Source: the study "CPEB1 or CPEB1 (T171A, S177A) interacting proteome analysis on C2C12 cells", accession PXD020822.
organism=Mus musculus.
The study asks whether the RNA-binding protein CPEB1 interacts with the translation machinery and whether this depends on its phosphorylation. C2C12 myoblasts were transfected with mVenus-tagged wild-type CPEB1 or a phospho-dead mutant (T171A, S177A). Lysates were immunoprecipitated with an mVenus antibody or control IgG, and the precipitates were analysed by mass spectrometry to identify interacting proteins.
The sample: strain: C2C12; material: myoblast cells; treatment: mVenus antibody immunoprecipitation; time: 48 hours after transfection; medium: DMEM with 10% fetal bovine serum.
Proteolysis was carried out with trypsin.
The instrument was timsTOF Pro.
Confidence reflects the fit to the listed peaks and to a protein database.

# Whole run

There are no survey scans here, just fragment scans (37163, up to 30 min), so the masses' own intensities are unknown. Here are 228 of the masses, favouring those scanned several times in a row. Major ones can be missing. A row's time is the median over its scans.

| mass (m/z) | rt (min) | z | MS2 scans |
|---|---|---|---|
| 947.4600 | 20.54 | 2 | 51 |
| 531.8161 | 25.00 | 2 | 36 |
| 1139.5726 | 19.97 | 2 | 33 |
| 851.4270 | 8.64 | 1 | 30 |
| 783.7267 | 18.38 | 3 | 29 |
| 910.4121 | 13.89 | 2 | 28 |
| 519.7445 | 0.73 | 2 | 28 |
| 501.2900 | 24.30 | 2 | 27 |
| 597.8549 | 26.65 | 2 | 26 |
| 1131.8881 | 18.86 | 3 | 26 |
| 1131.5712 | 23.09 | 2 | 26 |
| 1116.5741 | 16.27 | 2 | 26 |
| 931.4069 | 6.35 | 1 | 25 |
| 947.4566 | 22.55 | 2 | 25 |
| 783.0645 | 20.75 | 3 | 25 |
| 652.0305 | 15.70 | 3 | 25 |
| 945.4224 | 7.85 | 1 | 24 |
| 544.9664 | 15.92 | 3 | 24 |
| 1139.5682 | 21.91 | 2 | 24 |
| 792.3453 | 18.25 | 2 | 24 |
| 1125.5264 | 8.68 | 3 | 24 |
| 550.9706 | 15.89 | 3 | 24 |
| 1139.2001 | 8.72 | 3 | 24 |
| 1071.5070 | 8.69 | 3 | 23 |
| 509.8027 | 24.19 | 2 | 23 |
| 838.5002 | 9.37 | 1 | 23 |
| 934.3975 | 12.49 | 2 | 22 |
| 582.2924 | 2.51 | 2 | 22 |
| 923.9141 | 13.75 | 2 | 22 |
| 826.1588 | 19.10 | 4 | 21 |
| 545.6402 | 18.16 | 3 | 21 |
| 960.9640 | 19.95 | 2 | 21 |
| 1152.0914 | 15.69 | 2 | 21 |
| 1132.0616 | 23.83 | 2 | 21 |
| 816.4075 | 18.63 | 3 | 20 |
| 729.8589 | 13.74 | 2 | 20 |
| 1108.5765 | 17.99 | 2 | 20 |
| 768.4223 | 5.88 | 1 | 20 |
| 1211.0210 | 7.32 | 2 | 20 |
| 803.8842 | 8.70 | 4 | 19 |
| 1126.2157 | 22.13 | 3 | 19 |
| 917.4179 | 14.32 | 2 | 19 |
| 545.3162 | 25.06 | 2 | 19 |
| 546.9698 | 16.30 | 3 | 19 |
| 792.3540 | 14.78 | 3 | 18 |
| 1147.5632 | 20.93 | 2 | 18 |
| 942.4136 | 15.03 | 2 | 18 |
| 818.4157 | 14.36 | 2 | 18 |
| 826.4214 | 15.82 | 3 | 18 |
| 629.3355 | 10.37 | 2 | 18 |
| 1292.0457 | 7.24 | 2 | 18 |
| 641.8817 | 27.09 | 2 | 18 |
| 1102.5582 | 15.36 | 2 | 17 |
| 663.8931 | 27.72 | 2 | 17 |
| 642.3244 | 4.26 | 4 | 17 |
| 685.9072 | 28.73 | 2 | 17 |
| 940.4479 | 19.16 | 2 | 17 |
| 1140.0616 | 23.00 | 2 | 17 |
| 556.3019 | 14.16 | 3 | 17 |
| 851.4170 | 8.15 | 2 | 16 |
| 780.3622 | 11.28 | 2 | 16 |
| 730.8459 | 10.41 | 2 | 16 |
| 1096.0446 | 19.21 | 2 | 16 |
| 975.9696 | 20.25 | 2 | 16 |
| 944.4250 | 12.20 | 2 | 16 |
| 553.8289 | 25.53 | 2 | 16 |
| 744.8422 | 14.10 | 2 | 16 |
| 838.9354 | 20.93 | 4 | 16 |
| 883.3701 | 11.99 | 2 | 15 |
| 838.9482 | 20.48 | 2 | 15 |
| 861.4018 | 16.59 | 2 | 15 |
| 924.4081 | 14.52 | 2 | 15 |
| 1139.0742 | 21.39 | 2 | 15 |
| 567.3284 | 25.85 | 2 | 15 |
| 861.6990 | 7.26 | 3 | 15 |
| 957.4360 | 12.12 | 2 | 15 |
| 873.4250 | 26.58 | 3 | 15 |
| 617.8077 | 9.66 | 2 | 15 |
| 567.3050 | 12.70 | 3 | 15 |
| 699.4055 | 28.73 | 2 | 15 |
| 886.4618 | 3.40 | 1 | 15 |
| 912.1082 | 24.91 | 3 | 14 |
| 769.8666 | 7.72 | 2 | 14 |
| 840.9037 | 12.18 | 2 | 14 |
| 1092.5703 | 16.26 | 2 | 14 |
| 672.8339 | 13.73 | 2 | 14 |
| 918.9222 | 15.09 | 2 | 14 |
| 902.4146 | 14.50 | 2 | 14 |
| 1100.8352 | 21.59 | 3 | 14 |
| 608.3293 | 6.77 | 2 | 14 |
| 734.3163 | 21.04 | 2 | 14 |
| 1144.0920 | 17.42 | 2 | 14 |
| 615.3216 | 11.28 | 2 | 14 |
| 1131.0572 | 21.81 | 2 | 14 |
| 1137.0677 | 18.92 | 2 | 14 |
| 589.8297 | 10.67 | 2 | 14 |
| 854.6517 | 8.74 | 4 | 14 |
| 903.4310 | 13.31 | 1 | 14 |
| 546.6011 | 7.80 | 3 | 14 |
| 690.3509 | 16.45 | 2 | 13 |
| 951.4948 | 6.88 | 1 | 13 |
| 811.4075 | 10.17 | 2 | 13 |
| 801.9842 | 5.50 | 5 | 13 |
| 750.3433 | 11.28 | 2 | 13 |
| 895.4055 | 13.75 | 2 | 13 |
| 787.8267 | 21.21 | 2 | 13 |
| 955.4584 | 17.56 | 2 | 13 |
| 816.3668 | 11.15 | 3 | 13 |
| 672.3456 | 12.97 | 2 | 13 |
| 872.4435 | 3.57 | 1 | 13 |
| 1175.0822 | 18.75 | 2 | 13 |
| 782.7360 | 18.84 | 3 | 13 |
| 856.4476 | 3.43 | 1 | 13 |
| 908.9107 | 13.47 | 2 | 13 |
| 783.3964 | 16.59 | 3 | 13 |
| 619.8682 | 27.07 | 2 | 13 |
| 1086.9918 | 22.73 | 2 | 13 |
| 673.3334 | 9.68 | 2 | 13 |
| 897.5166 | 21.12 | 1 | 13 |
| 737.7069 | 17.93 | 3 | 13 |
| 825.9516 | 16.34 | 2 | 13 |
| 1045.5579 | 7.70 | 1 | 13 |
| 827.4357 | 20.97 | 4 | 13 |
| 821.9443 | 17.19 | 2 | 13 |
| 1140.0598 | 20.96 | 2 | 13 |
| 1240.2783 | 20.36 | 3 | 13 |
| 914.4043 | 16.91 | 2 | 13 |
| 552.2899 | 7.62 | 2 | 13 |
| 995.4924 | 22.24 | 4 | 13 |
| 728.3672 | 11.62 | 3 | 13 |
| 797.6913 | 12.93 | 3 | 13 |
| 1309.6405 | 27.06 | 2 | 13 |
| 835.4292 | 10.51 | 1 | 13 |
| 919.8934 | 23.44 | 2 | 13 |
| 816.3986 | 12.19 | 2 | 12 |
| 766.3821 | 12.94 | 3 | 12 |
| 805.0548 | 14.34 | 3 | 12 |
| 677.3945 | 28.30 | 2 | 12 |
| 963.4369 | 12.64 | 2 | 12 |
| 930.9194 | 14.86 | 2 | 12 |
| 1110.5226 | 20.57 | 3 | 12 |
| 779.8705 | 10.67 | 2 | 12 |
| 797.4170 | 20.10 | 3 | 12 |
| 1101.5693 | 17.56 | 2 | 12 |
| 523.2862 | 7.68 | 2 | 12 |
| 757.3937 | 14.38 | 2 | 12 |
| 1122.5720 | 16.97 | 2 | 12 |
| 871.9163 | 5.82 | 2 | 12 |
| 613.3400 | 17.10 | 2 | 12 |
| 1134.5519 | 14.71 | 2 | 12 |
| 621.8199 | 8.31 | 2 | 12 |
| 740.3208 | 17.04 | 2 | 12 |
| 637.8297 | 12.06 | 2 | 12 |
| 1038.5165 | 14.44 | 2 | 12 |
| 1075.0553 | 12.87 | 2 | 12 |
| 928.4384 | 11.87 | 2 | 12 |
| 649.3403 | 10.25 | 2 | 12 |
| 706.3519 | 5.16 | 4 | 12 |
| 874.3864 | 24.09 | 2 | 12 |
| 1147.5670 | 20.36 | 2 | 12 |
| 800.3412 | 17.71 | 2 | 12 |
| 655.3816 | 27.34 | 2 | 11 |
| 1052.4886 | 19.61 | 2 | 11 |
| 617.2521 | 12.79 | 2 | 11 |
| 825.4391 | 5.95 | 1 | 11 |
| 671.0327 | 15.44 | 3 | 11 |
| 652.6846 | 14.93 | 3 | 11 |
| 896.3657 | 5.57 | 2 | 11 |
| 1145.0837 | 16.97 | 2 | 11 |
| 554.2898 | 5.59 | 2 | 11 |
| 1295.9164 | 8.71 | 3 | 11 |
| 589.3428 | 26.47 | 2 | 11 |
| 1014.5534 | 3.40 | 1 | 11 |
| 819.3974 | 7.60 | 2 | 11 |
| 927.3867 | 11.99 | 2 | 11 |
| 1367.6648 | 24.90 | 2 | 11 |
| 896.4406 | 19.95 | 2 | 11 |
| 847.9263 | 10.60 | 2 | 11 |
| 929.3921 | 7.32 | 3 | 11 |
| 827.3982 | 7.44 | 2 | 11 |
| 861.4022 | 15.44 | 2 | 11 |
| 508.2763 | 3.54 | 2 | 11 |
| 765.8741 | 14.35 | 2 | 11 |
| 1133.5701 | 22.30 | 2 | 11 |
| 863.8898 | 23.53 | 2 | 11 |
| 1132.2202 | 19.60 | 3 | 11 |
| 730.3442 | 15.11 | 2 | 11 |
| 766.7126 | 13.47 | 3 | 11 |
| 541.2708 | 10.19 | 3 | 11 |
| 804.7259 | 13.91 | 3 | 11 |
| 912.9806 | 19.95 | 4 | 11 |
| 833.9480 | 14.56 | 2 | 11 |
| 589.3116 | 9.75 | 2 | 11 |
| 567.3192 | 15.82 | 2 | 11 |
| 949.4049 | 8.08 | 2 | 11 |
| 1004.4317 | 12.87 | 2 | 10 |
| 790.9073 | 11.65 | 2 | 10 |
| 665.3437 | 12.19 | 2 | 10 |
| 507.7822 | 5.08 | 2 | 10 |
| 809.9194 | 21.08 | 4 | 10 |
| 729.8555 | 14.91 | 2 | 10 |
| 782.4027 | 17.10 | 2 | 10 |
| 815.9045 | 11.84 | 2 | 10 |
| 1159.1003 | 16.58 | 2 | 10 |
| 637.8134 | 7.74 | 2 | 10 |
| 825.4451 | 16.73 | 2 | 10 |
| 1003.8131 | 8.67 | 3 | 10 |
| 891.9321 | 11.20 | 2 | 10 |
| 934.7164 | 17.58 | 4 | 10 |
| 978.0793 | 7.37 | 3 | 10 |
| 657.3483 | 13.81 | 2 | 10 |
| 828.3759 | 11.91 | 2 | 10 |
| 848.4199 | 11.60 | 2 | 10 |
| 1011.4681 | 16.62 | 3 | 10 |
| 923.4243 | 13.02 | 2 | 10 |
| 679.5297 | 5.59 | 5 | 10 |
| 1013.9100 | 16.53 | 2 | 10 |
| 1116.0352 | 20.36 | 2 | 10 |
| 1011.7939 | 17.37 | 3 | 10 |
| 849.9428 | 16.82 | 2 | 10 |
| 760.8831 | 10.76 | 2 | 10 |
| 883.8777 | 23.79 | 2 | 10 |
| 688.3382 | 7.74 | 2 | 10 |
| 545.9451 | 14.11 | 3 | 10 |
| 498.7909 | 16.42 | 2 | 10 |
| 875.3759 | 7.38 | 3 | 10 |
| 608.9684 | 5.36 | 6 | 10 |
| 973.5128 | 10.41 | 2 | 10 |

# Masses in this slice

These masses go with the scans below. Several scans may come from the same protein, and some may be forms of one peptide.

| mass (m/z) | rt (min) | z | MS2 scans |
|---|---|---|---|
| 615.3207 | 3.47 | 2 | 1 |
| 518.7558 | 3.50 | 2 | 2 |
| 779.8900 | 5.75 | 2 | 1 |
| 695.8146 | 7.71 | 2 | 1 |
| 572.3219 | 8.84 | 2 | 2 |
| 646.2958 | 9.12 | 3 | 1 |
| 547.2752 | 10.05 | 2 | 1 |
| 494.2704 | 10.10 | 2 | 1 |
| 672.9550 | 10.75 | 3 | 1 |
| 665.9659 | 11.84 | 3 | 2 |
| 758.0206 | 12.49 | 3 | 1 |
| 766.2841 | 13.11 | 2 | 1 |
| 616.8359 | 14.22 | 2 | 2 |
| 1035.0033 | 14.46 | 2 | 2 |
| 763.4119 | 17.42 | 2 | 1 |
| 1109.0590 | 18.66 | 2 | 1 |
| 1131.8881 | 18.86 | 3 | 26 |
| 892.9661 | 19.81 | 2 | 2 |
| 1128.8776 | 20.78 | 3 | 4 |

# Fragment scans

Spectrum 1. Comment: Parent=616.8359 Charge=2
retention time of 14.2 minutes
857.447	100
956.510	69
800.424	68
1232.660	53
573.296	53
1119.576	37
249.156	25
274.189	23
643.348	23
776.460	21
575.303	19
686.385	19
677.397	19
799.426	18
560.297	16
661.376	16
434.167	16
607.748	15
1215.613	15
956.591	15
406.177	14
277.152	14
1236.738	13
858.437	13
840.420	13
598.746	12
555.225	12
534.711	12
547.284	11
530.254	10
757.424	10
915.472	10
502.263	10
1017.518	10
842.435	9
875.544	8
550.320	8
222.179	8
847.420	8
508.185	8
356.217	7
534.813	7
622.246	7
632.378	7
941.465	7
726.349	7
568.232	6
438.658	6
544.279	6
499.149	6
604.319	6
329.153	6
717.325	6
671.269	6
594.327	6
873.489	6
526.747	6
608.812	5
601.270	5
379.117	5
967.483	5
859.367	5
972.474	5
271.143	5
Ranked matches:
* IYVGNLPSDVR (prob. 99%)
From: Serine/arginine-rich splicing factor 9 (Srsf9, Q9D0B0)
Explained peaks: a2+ 249.156, y2+ 274.189, b2+ 277.152, b5-NH3+ 530.254, b5+ 547.284, y10++ 560.297, y5+ 573.296, b6-NH3+ 643.348, y6+ 686.385, b7+ 757.424, y7+ 800.424, y8-NH3+ 840.420, y8+ 857.447, b9-H2O+ 941.465, y9+ 956.510, y10+ 1119.576, parent+ 1232.660

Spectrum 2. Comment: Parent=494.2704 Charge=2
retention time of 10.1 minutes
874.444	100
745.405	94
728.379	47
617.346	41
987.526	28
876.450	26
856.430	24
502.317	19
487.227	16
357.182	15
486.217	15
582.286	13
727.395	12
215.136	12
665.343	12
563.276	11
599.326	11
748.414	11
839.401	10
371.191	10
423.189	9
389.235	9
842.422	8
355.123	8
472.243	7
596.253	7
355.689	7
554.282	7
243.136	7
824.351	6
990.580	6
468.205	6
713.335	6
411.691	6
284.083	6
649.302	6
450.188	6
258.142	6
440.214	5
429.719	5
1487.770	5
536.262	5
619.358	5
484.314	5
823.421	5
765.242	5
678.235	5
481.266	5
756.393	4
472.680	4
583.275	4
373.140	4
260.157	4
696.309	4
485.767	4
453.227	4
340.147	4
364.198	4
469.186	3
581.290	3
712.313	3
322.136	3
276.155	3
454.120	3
Ranked matches:
* IEQDLLEK (prob. 99%)
From: Nexilin (Nexn, Q7TPW1)
Explained peaks: a2+ 215.136, b2+ 243.136, y2-H2O+ 258.142, y2+ 276.155, y6-H2O++ 364.198, b3+ 371.191, y3+ 389.235, b4-H2O+ 468.205, b4-NH3+ 469.186, y4-H2O+ 484.314, b4+ 486.217, y4+ 502.317, b5-H2O+ 581.290, b5-NH3+ 582.286, y5-H2O+ 599.326, y5+ 617.346, y6-H2O+ 727.395, y6-NH3+ 728.379, y6+ 745.405, b7-H2O+ 823.421, y7-H2O+ 856.430, y7+ 874.444, parent+ 987.526

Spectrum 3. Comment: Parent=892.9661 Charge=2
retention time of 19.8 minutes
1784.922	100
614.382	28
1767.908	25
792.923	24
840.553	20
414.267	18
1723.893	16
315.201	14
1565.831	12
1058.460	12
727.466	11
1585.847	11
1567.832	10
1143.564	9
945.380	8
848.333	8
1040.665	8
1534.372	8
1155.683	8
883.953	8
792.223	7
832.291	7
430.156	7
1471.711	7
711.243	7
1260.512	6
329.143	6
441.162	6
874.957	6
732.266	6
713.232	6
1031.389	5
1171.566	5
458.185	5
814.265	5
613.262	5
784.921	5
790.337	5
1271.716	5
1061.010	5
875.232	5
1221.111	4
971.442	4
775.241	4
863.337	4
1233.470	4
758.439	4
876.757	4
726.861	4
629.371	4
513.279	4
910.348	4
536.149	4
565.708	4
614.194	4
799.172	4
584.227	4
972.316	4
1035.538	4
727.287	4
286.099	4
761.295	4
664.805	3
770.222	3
Ranked matches:
* AEQEGDDSLLITVVPAK (prob. 99%)
From: a variant or close relative of Nexilin (Nexn, Q7TPW1)
Explained peaks: y3+ 315.201, b3+ 329.143, y4+ 414.267, internal QEGD 430.156, b4-NH3+ 441.162, b4+ 458.185, y6+ 614.382, y7+ 727.466, y15++ 792.923, b8+ 832.291, y8+ 840.553, parent-H2O++ 883.953, b9+ 945.380, y10+ 1040.665, b10+ 1058.460, y11+ 1155.683, y15-NH3+ 1567.832, parent+ 1784.922

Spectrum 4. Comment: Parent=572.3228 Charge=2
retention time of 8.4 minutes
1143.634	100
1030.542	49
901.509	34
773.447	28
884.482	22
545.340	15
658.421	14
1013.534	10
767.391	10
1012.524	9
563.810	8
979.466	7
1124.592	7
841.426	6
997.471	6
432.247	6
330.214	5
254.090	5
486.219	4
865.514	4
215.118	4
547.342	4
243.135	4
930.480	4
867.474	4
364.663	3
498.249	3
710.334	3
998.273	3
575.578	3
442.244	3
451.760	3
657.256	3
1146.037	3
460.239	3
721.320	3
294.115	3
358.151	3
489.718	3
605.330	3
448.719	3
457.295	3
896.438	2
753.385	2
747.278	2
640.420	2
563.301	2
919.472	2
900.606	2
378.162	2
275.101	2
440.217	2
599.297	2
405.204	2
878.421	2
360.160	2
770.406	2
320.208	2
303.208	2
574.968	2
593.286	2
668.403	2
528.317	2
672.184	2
Compared with scan 2, this peptide measures about 156.10 Da heavier. Shared peaks include that scan's b2+ and b4+. Shifted by that mass: that scan's y3+ to 545.340 (y4+ here), y4+ to 658.421 (y5+ here), y5+ to 773.447 (y6+ here), y6+ to 901.509 (y7+ here), y7+ to 1030.542 (y8+ here).
Ranked matches:
* IEQDLLEKR (prob. 99%)
From: Nexilin (Nexn, Q7TPW1)
Explained peaks: b2+ 243.135, y2+ 303.208, y3+ 432.247, y7-H2O++ 442.244, b4+ 486.219, y4-NH3+ 528.317, y4+ 545.340, parent-NH3++ 563.810, b5+ 599.297, y5-H2O+ 640.420, y5+ 658.421, y6+ 773.447, b7+ 841.426, y7-NH3+ 884.482, y7+ 901.509, y8-H2O+ 1012.524, y8-NH3+ 1013.534, y8+ 1030.542, parent+ 1143.634

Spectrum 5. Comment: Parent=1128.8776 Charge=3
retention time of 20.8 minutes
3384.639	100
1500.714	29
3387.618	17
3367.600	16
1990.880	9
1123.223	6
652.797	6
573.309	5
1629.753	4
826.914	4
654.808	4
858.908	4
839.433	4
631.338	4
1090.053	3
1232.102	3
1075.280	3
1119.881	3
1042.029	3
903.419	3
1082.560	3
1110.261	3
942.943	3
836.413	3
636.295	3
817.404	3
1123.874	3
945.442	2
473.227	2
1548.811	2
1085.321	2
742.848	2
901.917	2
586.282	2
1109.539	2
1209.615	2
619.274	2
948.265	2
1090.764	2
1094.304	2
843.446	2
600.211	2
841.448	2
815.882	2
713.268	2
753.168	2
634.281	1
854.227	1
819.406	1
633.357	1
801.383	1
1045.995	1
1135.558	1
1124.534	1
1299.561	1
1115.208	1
Ranked matches:
* QSSGLYSLSSVVSVTSSSQPVTC[Trioxidation]NVAHPATNTK (prob. 35%)
Explained peaks: b5+ 473.227, b6-NH3+ 619.274, y6+ 631.338, b6+ 636.295, y12++ 652.797, b8+ 836.413, y8+ 839.433, y17++ 901.917, y18++ 945.442, b11+ 1109.539, y14+ 1500.714, y19+ 1990.880

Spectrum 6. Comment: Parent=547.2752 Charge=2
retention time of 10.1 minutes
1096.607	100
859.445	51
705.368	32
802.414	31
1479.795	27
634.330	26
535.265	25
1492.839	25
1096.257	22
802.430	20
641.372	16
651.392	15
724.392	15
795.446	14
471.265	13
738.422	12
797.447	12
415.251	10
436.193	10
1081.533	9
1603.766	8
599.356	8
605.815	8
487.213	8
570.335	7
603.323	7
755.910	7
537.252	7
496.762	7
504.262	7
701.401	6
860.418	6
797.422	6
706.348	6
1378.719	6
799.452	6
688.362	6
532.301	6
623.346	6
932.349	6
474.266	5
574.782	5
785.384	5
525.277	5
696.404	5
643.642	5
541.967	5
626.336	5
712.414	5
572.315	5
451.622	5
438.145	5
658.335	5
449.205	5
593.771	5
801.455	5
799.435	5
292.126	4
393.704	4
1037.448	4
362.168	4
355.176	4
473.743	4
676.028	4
Ranked matches:
* SFGPAVVM[Oxidation]NR (prob. 99%)
From: Aquaporin-5 (Aqp5, Q9WTY4)
Explained peaks: b3+ 292.126, y3+ 436.193, y4-CH4SO+ 471.265, y4+ 535.265, y5-CH4SO+ 570.335, y5+ 634.330, y6-CH4SO+ 641.372, y6+ 705.368, y7-CH4SO+ 738.422, y7-NH3+ 785.384, y8-CH4SO+ 795.446, y7+ 802.430, y8+ 859.445

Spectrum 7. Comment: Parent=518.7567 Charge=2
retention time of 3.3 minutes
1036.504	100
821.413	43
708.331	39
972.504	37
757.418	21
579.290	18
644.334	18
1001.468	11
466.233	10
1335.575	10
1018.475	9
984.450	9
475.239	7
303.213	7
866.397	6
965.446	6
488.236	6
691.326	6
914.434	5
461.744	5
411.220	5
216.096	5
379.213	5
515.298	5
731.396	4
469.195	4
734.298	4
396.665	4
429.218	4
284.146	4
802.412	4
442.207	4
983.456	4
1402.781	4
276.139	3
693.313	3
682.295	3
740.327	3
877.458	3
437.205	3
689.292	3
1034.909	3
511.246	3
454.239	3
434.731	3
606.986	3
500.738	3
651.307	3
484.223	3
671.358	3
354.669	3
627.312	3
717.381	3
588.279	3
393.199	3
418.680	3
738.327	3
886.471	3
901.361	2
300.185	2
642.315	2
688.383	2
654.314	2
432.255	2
Ranked matches:
* SQLEM[Oxidation]EKR (prob. 99%)
From: Protein phosphatase 1 regulatory subunit 12A (Ppp1r12a, Q9DBR7)
Explained peaks: b2+ 216.096, y2+ 303.213, y5++ 354.669, y3+ 432.255, y7-H2O++ 466.233, y7++ 475.239, y4+ 579.290, y5-CH4SO+ 644.334, y5+ 708.331, b6+ 734.298, y6-CH4SO+ 757.418, y6+ 821.413, parent+ 1036.504

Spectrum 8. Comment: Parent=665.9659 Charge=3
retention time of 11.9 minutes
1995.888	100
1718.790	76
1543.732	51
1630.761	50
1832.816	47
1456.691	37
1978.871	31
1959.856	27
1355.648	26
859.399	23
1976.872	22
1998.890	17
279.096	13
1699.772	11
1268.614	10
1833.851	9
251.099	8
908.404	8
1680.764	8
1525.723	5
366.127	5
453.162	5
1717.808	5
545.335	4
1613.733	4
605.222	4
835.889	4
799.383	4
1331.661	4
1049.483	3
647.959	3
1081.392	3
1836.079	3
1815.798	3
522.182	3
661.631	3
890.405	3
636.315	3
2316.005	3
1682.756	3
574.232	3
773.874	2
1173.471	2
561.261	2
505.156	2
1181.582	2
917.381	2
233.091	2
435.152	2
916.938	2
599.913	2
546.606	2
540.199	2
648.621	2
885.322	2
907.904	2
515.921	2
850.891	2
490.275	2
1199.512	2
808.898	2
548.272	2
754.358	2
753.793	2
Ranked matches:
* YDSSSTSSSDRYDSLLGR (prob. 99%)
From: Protein phosphatase 1 regulatory subunit 12A (Ppp1r12a, Q9DBR7)
Explained peaks: a2+ 251.099, b2+ 279.096, b3+ 366.127, b4-H2O+ 435.152, b4+ 453.162, y8++ 490.275, b5-H2O+ 522.182, b5+ 540.199, y5+ 545.335, y16-NH3++ 850.891, y16++ 859.399, y17-H2O++ 907.904, y17-NH3++ 908.404, b11+ 1173.471, y10+ 1181.582, y11+ 1268.614, y12+ 1355.648, y13+ 1456.691, y14-H2O+ 1525.723, y14+ 1543.732, y15-NH3+ 1613.733, y15+ 1630.761, y16-H2O+ 1699.772, y16+ 1717.808, y17-NH3+ 1815.798, y17+ 1832.816, parent+ 1995.888

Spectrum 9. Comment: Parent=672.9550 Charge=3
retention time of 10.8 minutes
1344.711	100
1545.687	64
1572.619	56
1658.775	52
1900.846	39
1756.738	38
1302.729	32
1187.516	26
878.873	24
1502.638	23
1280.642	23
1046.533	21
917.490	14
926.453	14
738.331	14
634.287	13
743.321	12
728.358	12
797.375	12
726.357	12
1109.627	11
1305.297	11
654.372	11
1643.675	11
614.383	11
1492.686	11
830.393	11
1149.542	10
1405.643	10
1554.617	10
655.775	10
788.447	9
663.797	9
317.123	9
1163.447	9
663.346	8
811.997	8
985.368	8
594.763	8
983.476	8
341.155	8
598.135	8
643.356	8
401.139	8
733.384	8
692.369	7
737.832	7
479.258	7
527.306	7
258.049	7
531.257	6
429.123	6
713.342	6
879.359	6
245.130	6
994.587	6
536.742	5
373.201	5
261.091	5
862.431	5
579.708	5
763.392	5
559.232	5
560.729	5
Ranked matches:
* EMLAS[Phospho]DDEEESSPKIEK (prob. 98%)
From: Nexilin (Nexn, Q7TPW1)
Explained peaks: b2+ 261.091, y5+ 614.383, y13-H3PO4++ 737.832, y7+ 788.447, y15++ 878.873, y8+ 917.490, y9+ 1046.533, y12+ 1405.643, y14-H3PO4+ 1545.687, y13-H2O+ 1554.617, y13+ 1572.619, y14+ 1643.675, y15-H3PO4+ 1658.775, y15+ 1756.738

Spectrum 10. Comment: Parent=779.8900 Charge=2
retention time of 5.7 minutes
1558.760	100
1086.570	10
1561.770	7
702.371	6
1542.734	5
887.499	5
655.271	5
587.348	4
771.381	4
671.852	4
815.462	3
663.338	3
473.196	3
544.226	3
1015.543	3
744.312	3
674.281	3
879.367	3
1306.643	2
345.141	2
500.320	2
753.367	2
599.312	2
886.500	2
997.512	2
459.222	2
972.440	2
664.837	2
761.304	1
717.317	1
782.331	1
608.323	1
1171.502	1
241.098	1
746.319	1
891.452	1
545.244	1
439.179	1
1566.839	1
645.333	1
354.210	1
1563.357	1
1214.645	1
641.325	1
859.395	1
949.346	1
Ranked matches:
* SEQQAEALDSPQKK (prob. 99%)
From: Leucine-rich repeat flightless-interacting protein 1 (Lrrfip1, Q3UZ39)
Explained peaks: b3+ 345.141, b4+ 473.196, y4+ 500.320, b5+ 544.226, y5+ 587.348, y11-NH3++ 599.312, b6-H2O+ 655.271, y12-NH3++ 663.338, y12++ 671.852, y6+ 702.371, b7+ 744.312, parent-NH3++ 771.381, y7+ 815.462, y8+ 886.500, b9+ 972.440, y9-H2O+ 997.512, y9+ 1015.543, y10+ 1086.570, y11+ 1214.645

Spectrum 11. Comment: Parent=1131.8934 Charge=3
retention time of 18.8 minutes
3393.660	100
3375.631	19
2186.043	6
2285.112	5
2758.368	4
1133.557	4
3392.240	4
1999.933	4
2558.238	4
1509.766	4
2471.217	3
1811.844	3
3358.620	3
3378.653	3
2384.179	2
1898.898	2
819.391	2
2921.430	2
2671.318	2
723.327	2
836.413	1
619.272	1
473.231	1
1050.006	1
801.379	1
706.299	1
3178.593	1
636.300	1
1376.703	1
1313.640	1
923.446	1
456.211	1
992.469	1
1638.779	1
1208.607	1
Ranked matches:
* QSSGLYSLSSVVSVTSSSQPVTC[Carbamidomethyl]NVAHPATNTK (prob. 99%)
Explained peaks: b5-NH3+ 456.211, b5+ 473.231, b6-NH3+ 619.272, b6+ 636.300, b7-NH3+ 706.299, b7+ 723.327, y15++ 819.391, b8+ 836.413, b9+ 923.446, b10-H2O+ 992.469, y20++ 1050.006, b12+ 1208.607, y12+ 1313.640, b14-H2O+ 1376.703, y14+ 1509.766, y17+ 1811.844, y18+ 1898.898, y19+ 1999.933, y21+ 2186.043, y22+ 2285.112, y23+ 2384.179, y24+ 2471.217, y25+ 2558.238, y26+ 2671.318, y27+ 2758.368, y28+ 2921.430, y31+ 3178.593, parent+ 3393.660

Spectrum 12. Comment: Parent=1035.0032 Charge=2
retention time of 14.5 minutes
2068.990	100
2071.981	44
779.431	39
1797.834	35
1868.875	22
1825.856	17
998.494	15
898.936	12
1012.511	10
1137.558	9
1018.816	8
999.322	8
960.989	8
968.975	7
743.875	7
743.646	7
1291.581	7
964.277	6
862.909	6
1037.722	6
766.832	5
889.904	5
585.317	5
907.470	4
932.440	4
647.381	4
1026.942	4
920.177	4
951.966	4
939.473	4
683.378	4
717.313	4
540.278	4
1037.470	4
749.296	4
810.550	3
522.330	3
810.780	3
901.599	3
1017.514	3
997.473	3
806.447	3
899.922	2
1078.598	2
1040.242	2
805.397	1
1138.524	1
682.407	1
Ranked matches:
* TVAPSTC[Carbamidomethyl]SKPTC[Carbamidomethyl]PPPELLGG (prob. 90%)
Explained peaks: y6+ 585.317, b7+ 717.313, y8+ 779.431, b9+ 932.440, y9+ 939.473, b18++ 968.975, b19++ 997.473, y11+ 1137.558, y17+ 1797.834, y18+ 1868.875, parent+ 2068.990

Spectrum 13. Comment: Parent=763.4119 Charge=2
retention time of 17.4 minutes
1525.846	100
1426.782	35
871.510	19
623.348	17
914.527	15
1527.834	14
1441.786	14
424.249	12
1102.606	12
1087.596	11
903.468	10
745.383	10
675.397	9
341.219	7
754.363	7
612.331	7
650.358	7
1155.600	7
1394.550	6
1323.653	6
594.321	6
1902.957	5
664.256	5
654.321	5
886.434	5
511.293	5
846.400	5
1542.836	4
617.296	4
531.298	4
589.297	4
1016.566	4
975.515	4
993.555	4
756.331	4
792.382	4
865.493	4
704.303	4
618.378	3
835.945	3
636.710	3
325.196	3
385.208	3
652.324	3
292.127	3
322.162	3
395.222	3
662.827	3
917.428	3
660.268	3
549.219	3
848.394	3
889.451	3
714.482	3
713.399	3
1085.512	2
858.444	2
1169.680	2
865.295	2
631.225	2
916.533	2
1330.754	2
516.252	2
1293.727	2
Ranked matches: not identified

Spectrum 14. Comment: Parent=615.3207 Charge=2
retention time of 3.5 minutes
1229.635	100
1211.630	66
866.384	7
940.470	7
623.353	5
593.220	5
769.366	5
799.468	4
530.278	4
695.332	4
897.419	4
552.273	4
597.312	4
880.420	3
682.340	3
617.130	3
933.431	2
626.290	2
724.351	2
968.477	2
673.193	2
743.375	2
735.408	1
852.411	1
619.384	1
Ranked matches: no confident match

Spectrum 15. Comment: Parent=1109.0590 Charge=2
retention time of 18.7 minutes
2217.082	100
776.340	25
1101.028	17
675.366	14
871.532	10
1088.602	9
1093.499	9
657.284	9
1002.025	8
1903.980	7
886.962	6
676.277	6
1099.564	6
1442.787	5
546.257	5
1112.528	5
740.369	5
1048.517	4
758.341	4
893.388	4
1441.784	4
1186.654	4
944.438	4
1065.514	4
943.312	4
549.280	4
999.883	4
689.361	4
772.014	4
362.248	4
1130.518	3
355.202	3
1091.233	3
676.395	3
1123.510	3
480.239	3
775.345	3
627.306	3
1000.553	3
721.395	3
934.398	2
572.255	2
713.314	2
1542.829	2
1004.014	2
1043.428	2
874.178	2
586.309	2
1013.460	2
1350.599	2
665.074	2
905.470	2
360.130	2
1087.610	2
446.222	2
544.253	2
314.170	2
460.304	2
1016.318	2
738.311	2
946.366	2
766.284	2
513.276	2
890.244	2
Ranked matches:
* DVVMTQ[Deamidated]TPASVSEPVGGTVTIK (prob. 99%)
Explained peaks: b3+ 314.170, y4+ 460.304, b5+ 546.257, b6-H2O+ 657.284, y15++ 721.395, b7-H2O+ 758.341, b7+ 776.340, y9+ 871.532, y18++ 886.962, b9+ 944.438, y10+ 1000.553, y20++ 1002.025, b10-H2O+ 1013.460, y11+ 1087.610, b11-H2O+ 1112.528, b11+ 1130.518, y12+ 1186.654, y15+ 1441.784, y15+ iso1 1442.787, y16+ 1542.829, y19+ 1903.980

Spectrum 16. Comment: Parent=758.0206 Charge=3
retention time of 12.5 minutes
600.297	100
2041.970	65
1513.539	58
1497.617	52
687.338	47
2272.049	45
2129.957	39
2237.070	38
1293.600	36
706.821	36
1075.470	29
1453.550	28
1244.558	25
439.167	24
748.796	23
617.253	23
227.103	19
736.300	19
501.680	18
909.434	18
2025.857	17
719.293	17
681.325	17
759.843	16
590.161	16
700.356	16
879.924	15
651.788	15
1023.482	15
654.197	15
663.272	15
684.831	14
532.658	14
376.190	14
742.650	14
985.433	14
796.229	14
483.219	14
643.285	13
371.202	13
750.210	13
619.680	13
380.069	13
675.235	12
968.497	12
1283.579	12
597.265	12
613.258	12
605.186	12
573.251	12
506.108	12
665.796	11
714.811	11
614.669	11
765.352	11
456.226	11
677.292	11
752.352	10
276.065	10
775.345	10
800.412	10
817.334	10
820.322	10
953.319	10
Ranked matches:
* [Acetyl]-TSPEGAQNKEIDC[Carbamidomethyl]LSPEAQR (prob. 90%)
From: Leucine-rich repeat flightless-interacting protein 1 (Lrrfip1, Q3UZ39)
Explained peaks: y5+ 600.297, y6+ 687.338, parent-NH3+++ 752.352, y7+ 800.412, y15++ 879.924, b18++ 985.433, y9+ 1075.470, y18+ 2041.970

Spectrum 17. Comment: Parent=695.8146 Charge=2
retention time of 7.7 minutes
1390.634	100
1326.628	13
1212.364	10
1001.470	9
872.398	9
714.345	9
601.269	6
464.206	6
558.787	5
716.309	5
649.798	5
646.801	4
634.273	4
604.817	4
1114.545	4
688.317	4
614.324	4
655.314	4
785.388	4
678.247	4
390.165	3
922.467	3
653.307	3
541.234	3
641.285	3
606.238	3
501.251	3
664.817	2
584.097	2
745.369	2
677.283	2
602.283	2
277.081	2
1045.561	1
Ranked matches:
* M[Oxidation]ELESALHDSSR (prob. 99%)
From: Glypican-1 (Gpc1, Q9QZF2)
Explained peaks: b2+ 277.081, b3+ 390.165, y4+ 464.206, y5+ 601.269, b5+ 606.238, b6+ 677.283, y6+ 714.345, y7+ 785.388, y9+ 1001.470, y10+ 1114.545

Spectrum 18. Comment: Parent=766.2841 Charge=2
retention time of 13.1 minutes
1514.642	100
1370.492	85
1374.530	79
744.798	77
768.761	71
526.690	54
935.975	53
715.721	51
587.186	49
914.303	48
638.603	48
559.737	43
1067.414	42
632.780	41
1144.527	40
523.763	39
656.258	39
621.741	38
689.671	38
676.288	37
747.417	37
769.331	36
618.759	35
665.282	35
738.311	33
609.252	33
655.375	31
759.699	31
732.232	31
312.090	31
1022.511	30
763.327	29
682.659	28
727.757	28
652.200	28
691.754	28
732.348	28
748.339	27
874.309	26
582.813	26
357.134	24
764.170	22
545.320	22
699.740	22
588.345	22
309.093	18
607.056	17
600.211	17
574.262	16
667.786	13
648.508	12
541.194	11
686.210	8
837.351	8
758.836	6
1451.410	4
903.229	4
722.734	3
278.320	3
Ranked matches: no confident match

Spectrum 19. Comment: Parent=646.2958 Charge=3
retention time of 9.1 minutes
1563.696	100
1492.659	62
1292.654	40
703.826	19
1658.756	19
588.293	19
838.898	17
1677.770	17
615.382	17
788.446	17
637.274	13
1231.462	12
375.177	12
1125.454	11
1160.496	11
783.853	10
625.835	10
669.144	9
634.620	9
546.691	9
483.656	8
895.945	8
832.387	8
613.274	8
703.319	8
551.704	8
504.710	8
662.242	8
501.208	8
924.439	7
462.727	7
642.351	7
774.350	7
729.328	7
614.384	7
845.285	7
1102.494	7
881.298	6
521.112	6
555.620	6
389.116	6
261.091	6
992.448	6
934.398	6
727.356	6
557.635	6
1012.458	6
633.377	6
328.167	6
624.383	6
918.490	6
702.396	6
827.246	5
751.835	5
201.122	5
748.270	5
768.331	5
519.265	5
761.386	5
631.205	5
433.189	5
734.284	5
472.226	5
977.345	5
Relative to scan 9, this peptide measures about 79.98 Da lighter. The peaks in common include scan 9's b2+, y5+ and y7+. Shifted by that mass, divided by the ion's charge: scan 9's y13+ to 1492.659, y14+ to 1563.696, y15++ to 838.898.
Ranked matches:
* EMLASDDEEESSPKIEK (prob. 90%)
From: Nexilin (Nexn, Q7TPW1)
Explained peaks: b2+ 261.091, y10++ 588.293, y5+ 614.384, y12++ 703.319, y7+ 788.446, y15++ 838.898, y13+ 1492.659, y14+ 1563.696, y15-H2O+ 1658.756

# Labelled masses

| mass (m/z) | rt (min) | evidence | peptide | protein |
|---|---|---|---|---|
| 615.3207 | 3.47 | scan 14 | not assigned | - |
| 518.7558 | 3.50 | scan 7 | SQLEM[Oxidation]EKR | Ppp1r12a |
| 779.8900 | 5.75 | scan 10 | SEQQAEALDSPQKK | Lrrfip1 |
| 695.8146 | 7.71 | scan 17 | M[Oxidation]ELESALHDSSR | Gpc1 |
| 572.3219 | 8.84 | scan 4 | IEQDLLEKR | Nexn |
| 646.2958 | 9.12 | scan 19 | EMLASDDEEESSPKIEK | Nexn |
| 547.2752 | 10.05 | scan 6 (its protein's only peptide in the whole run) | SFGPAVVM[Oxidation]NR | Aqp5 (rests on one peptide) |
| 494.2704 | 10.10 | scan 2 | IEQDLLEK | Nexn |
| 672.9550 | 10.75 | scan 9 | EMLAS[Phospho]DDEEESSPKIEK | Nexn |
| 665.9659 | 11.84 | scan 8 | YDSSSTSSSDRYDSLLGR | Ppp1r12a |
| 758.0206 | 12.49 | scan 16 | [Acetyl]-TSPEGAQNKEIDC[Carbamidomethyl]LSPEAQR | Lrrfip1 |
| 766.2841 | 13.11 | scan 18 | not assigned | - |
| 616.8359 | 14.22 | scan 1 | IYVGNLPSDVR | Srsf9 |
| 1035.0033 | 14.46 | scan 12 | TVAPSTC[Carbamidomethyl]SKPTC[Carbamidomethyl]PPPELLGG | - |
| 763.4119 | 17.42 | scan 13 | not assigned | - |
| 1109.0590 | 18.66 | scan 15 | DVVMTQ[Deamidated]TPASVSEPVGGTVTIK | - |
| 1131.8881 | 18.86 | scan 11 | QSSGLYSLSSVVSVTSSSQPVTC[Carbamidomethyl]NVAHPATNTK | - |
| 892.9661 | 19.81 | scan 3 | AEQEGDDSLLITVVPAK | a variant or close relative of Nexn |
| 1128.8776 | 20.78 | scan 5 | QSSGLYSLSSVVSVTSSSQPVTC[Trioxidation]NVAHPATNTK (only a guess) | - |

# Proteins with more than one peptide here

- Scans 2, 3, 4, 9 and 19: 4 peptides of Nexilin (Nexn, Q7TPW1) or of its close relatives.
- Scans 7 and 8: 2 peptides of Protein phosphatase 1 regulatory subunit 12A (Ppp1r12a, Q9DBR7). These scans cover residues 889-906 and 977-984 of its 1029 residues.
- Scans 10 and 16: 2 peptides of Leucine-rich repeat flightless-interacting protein 1 (Lrrfip1, Q3UZ39). These scans cover residues 2-21 and 538-551 of its 729 residues.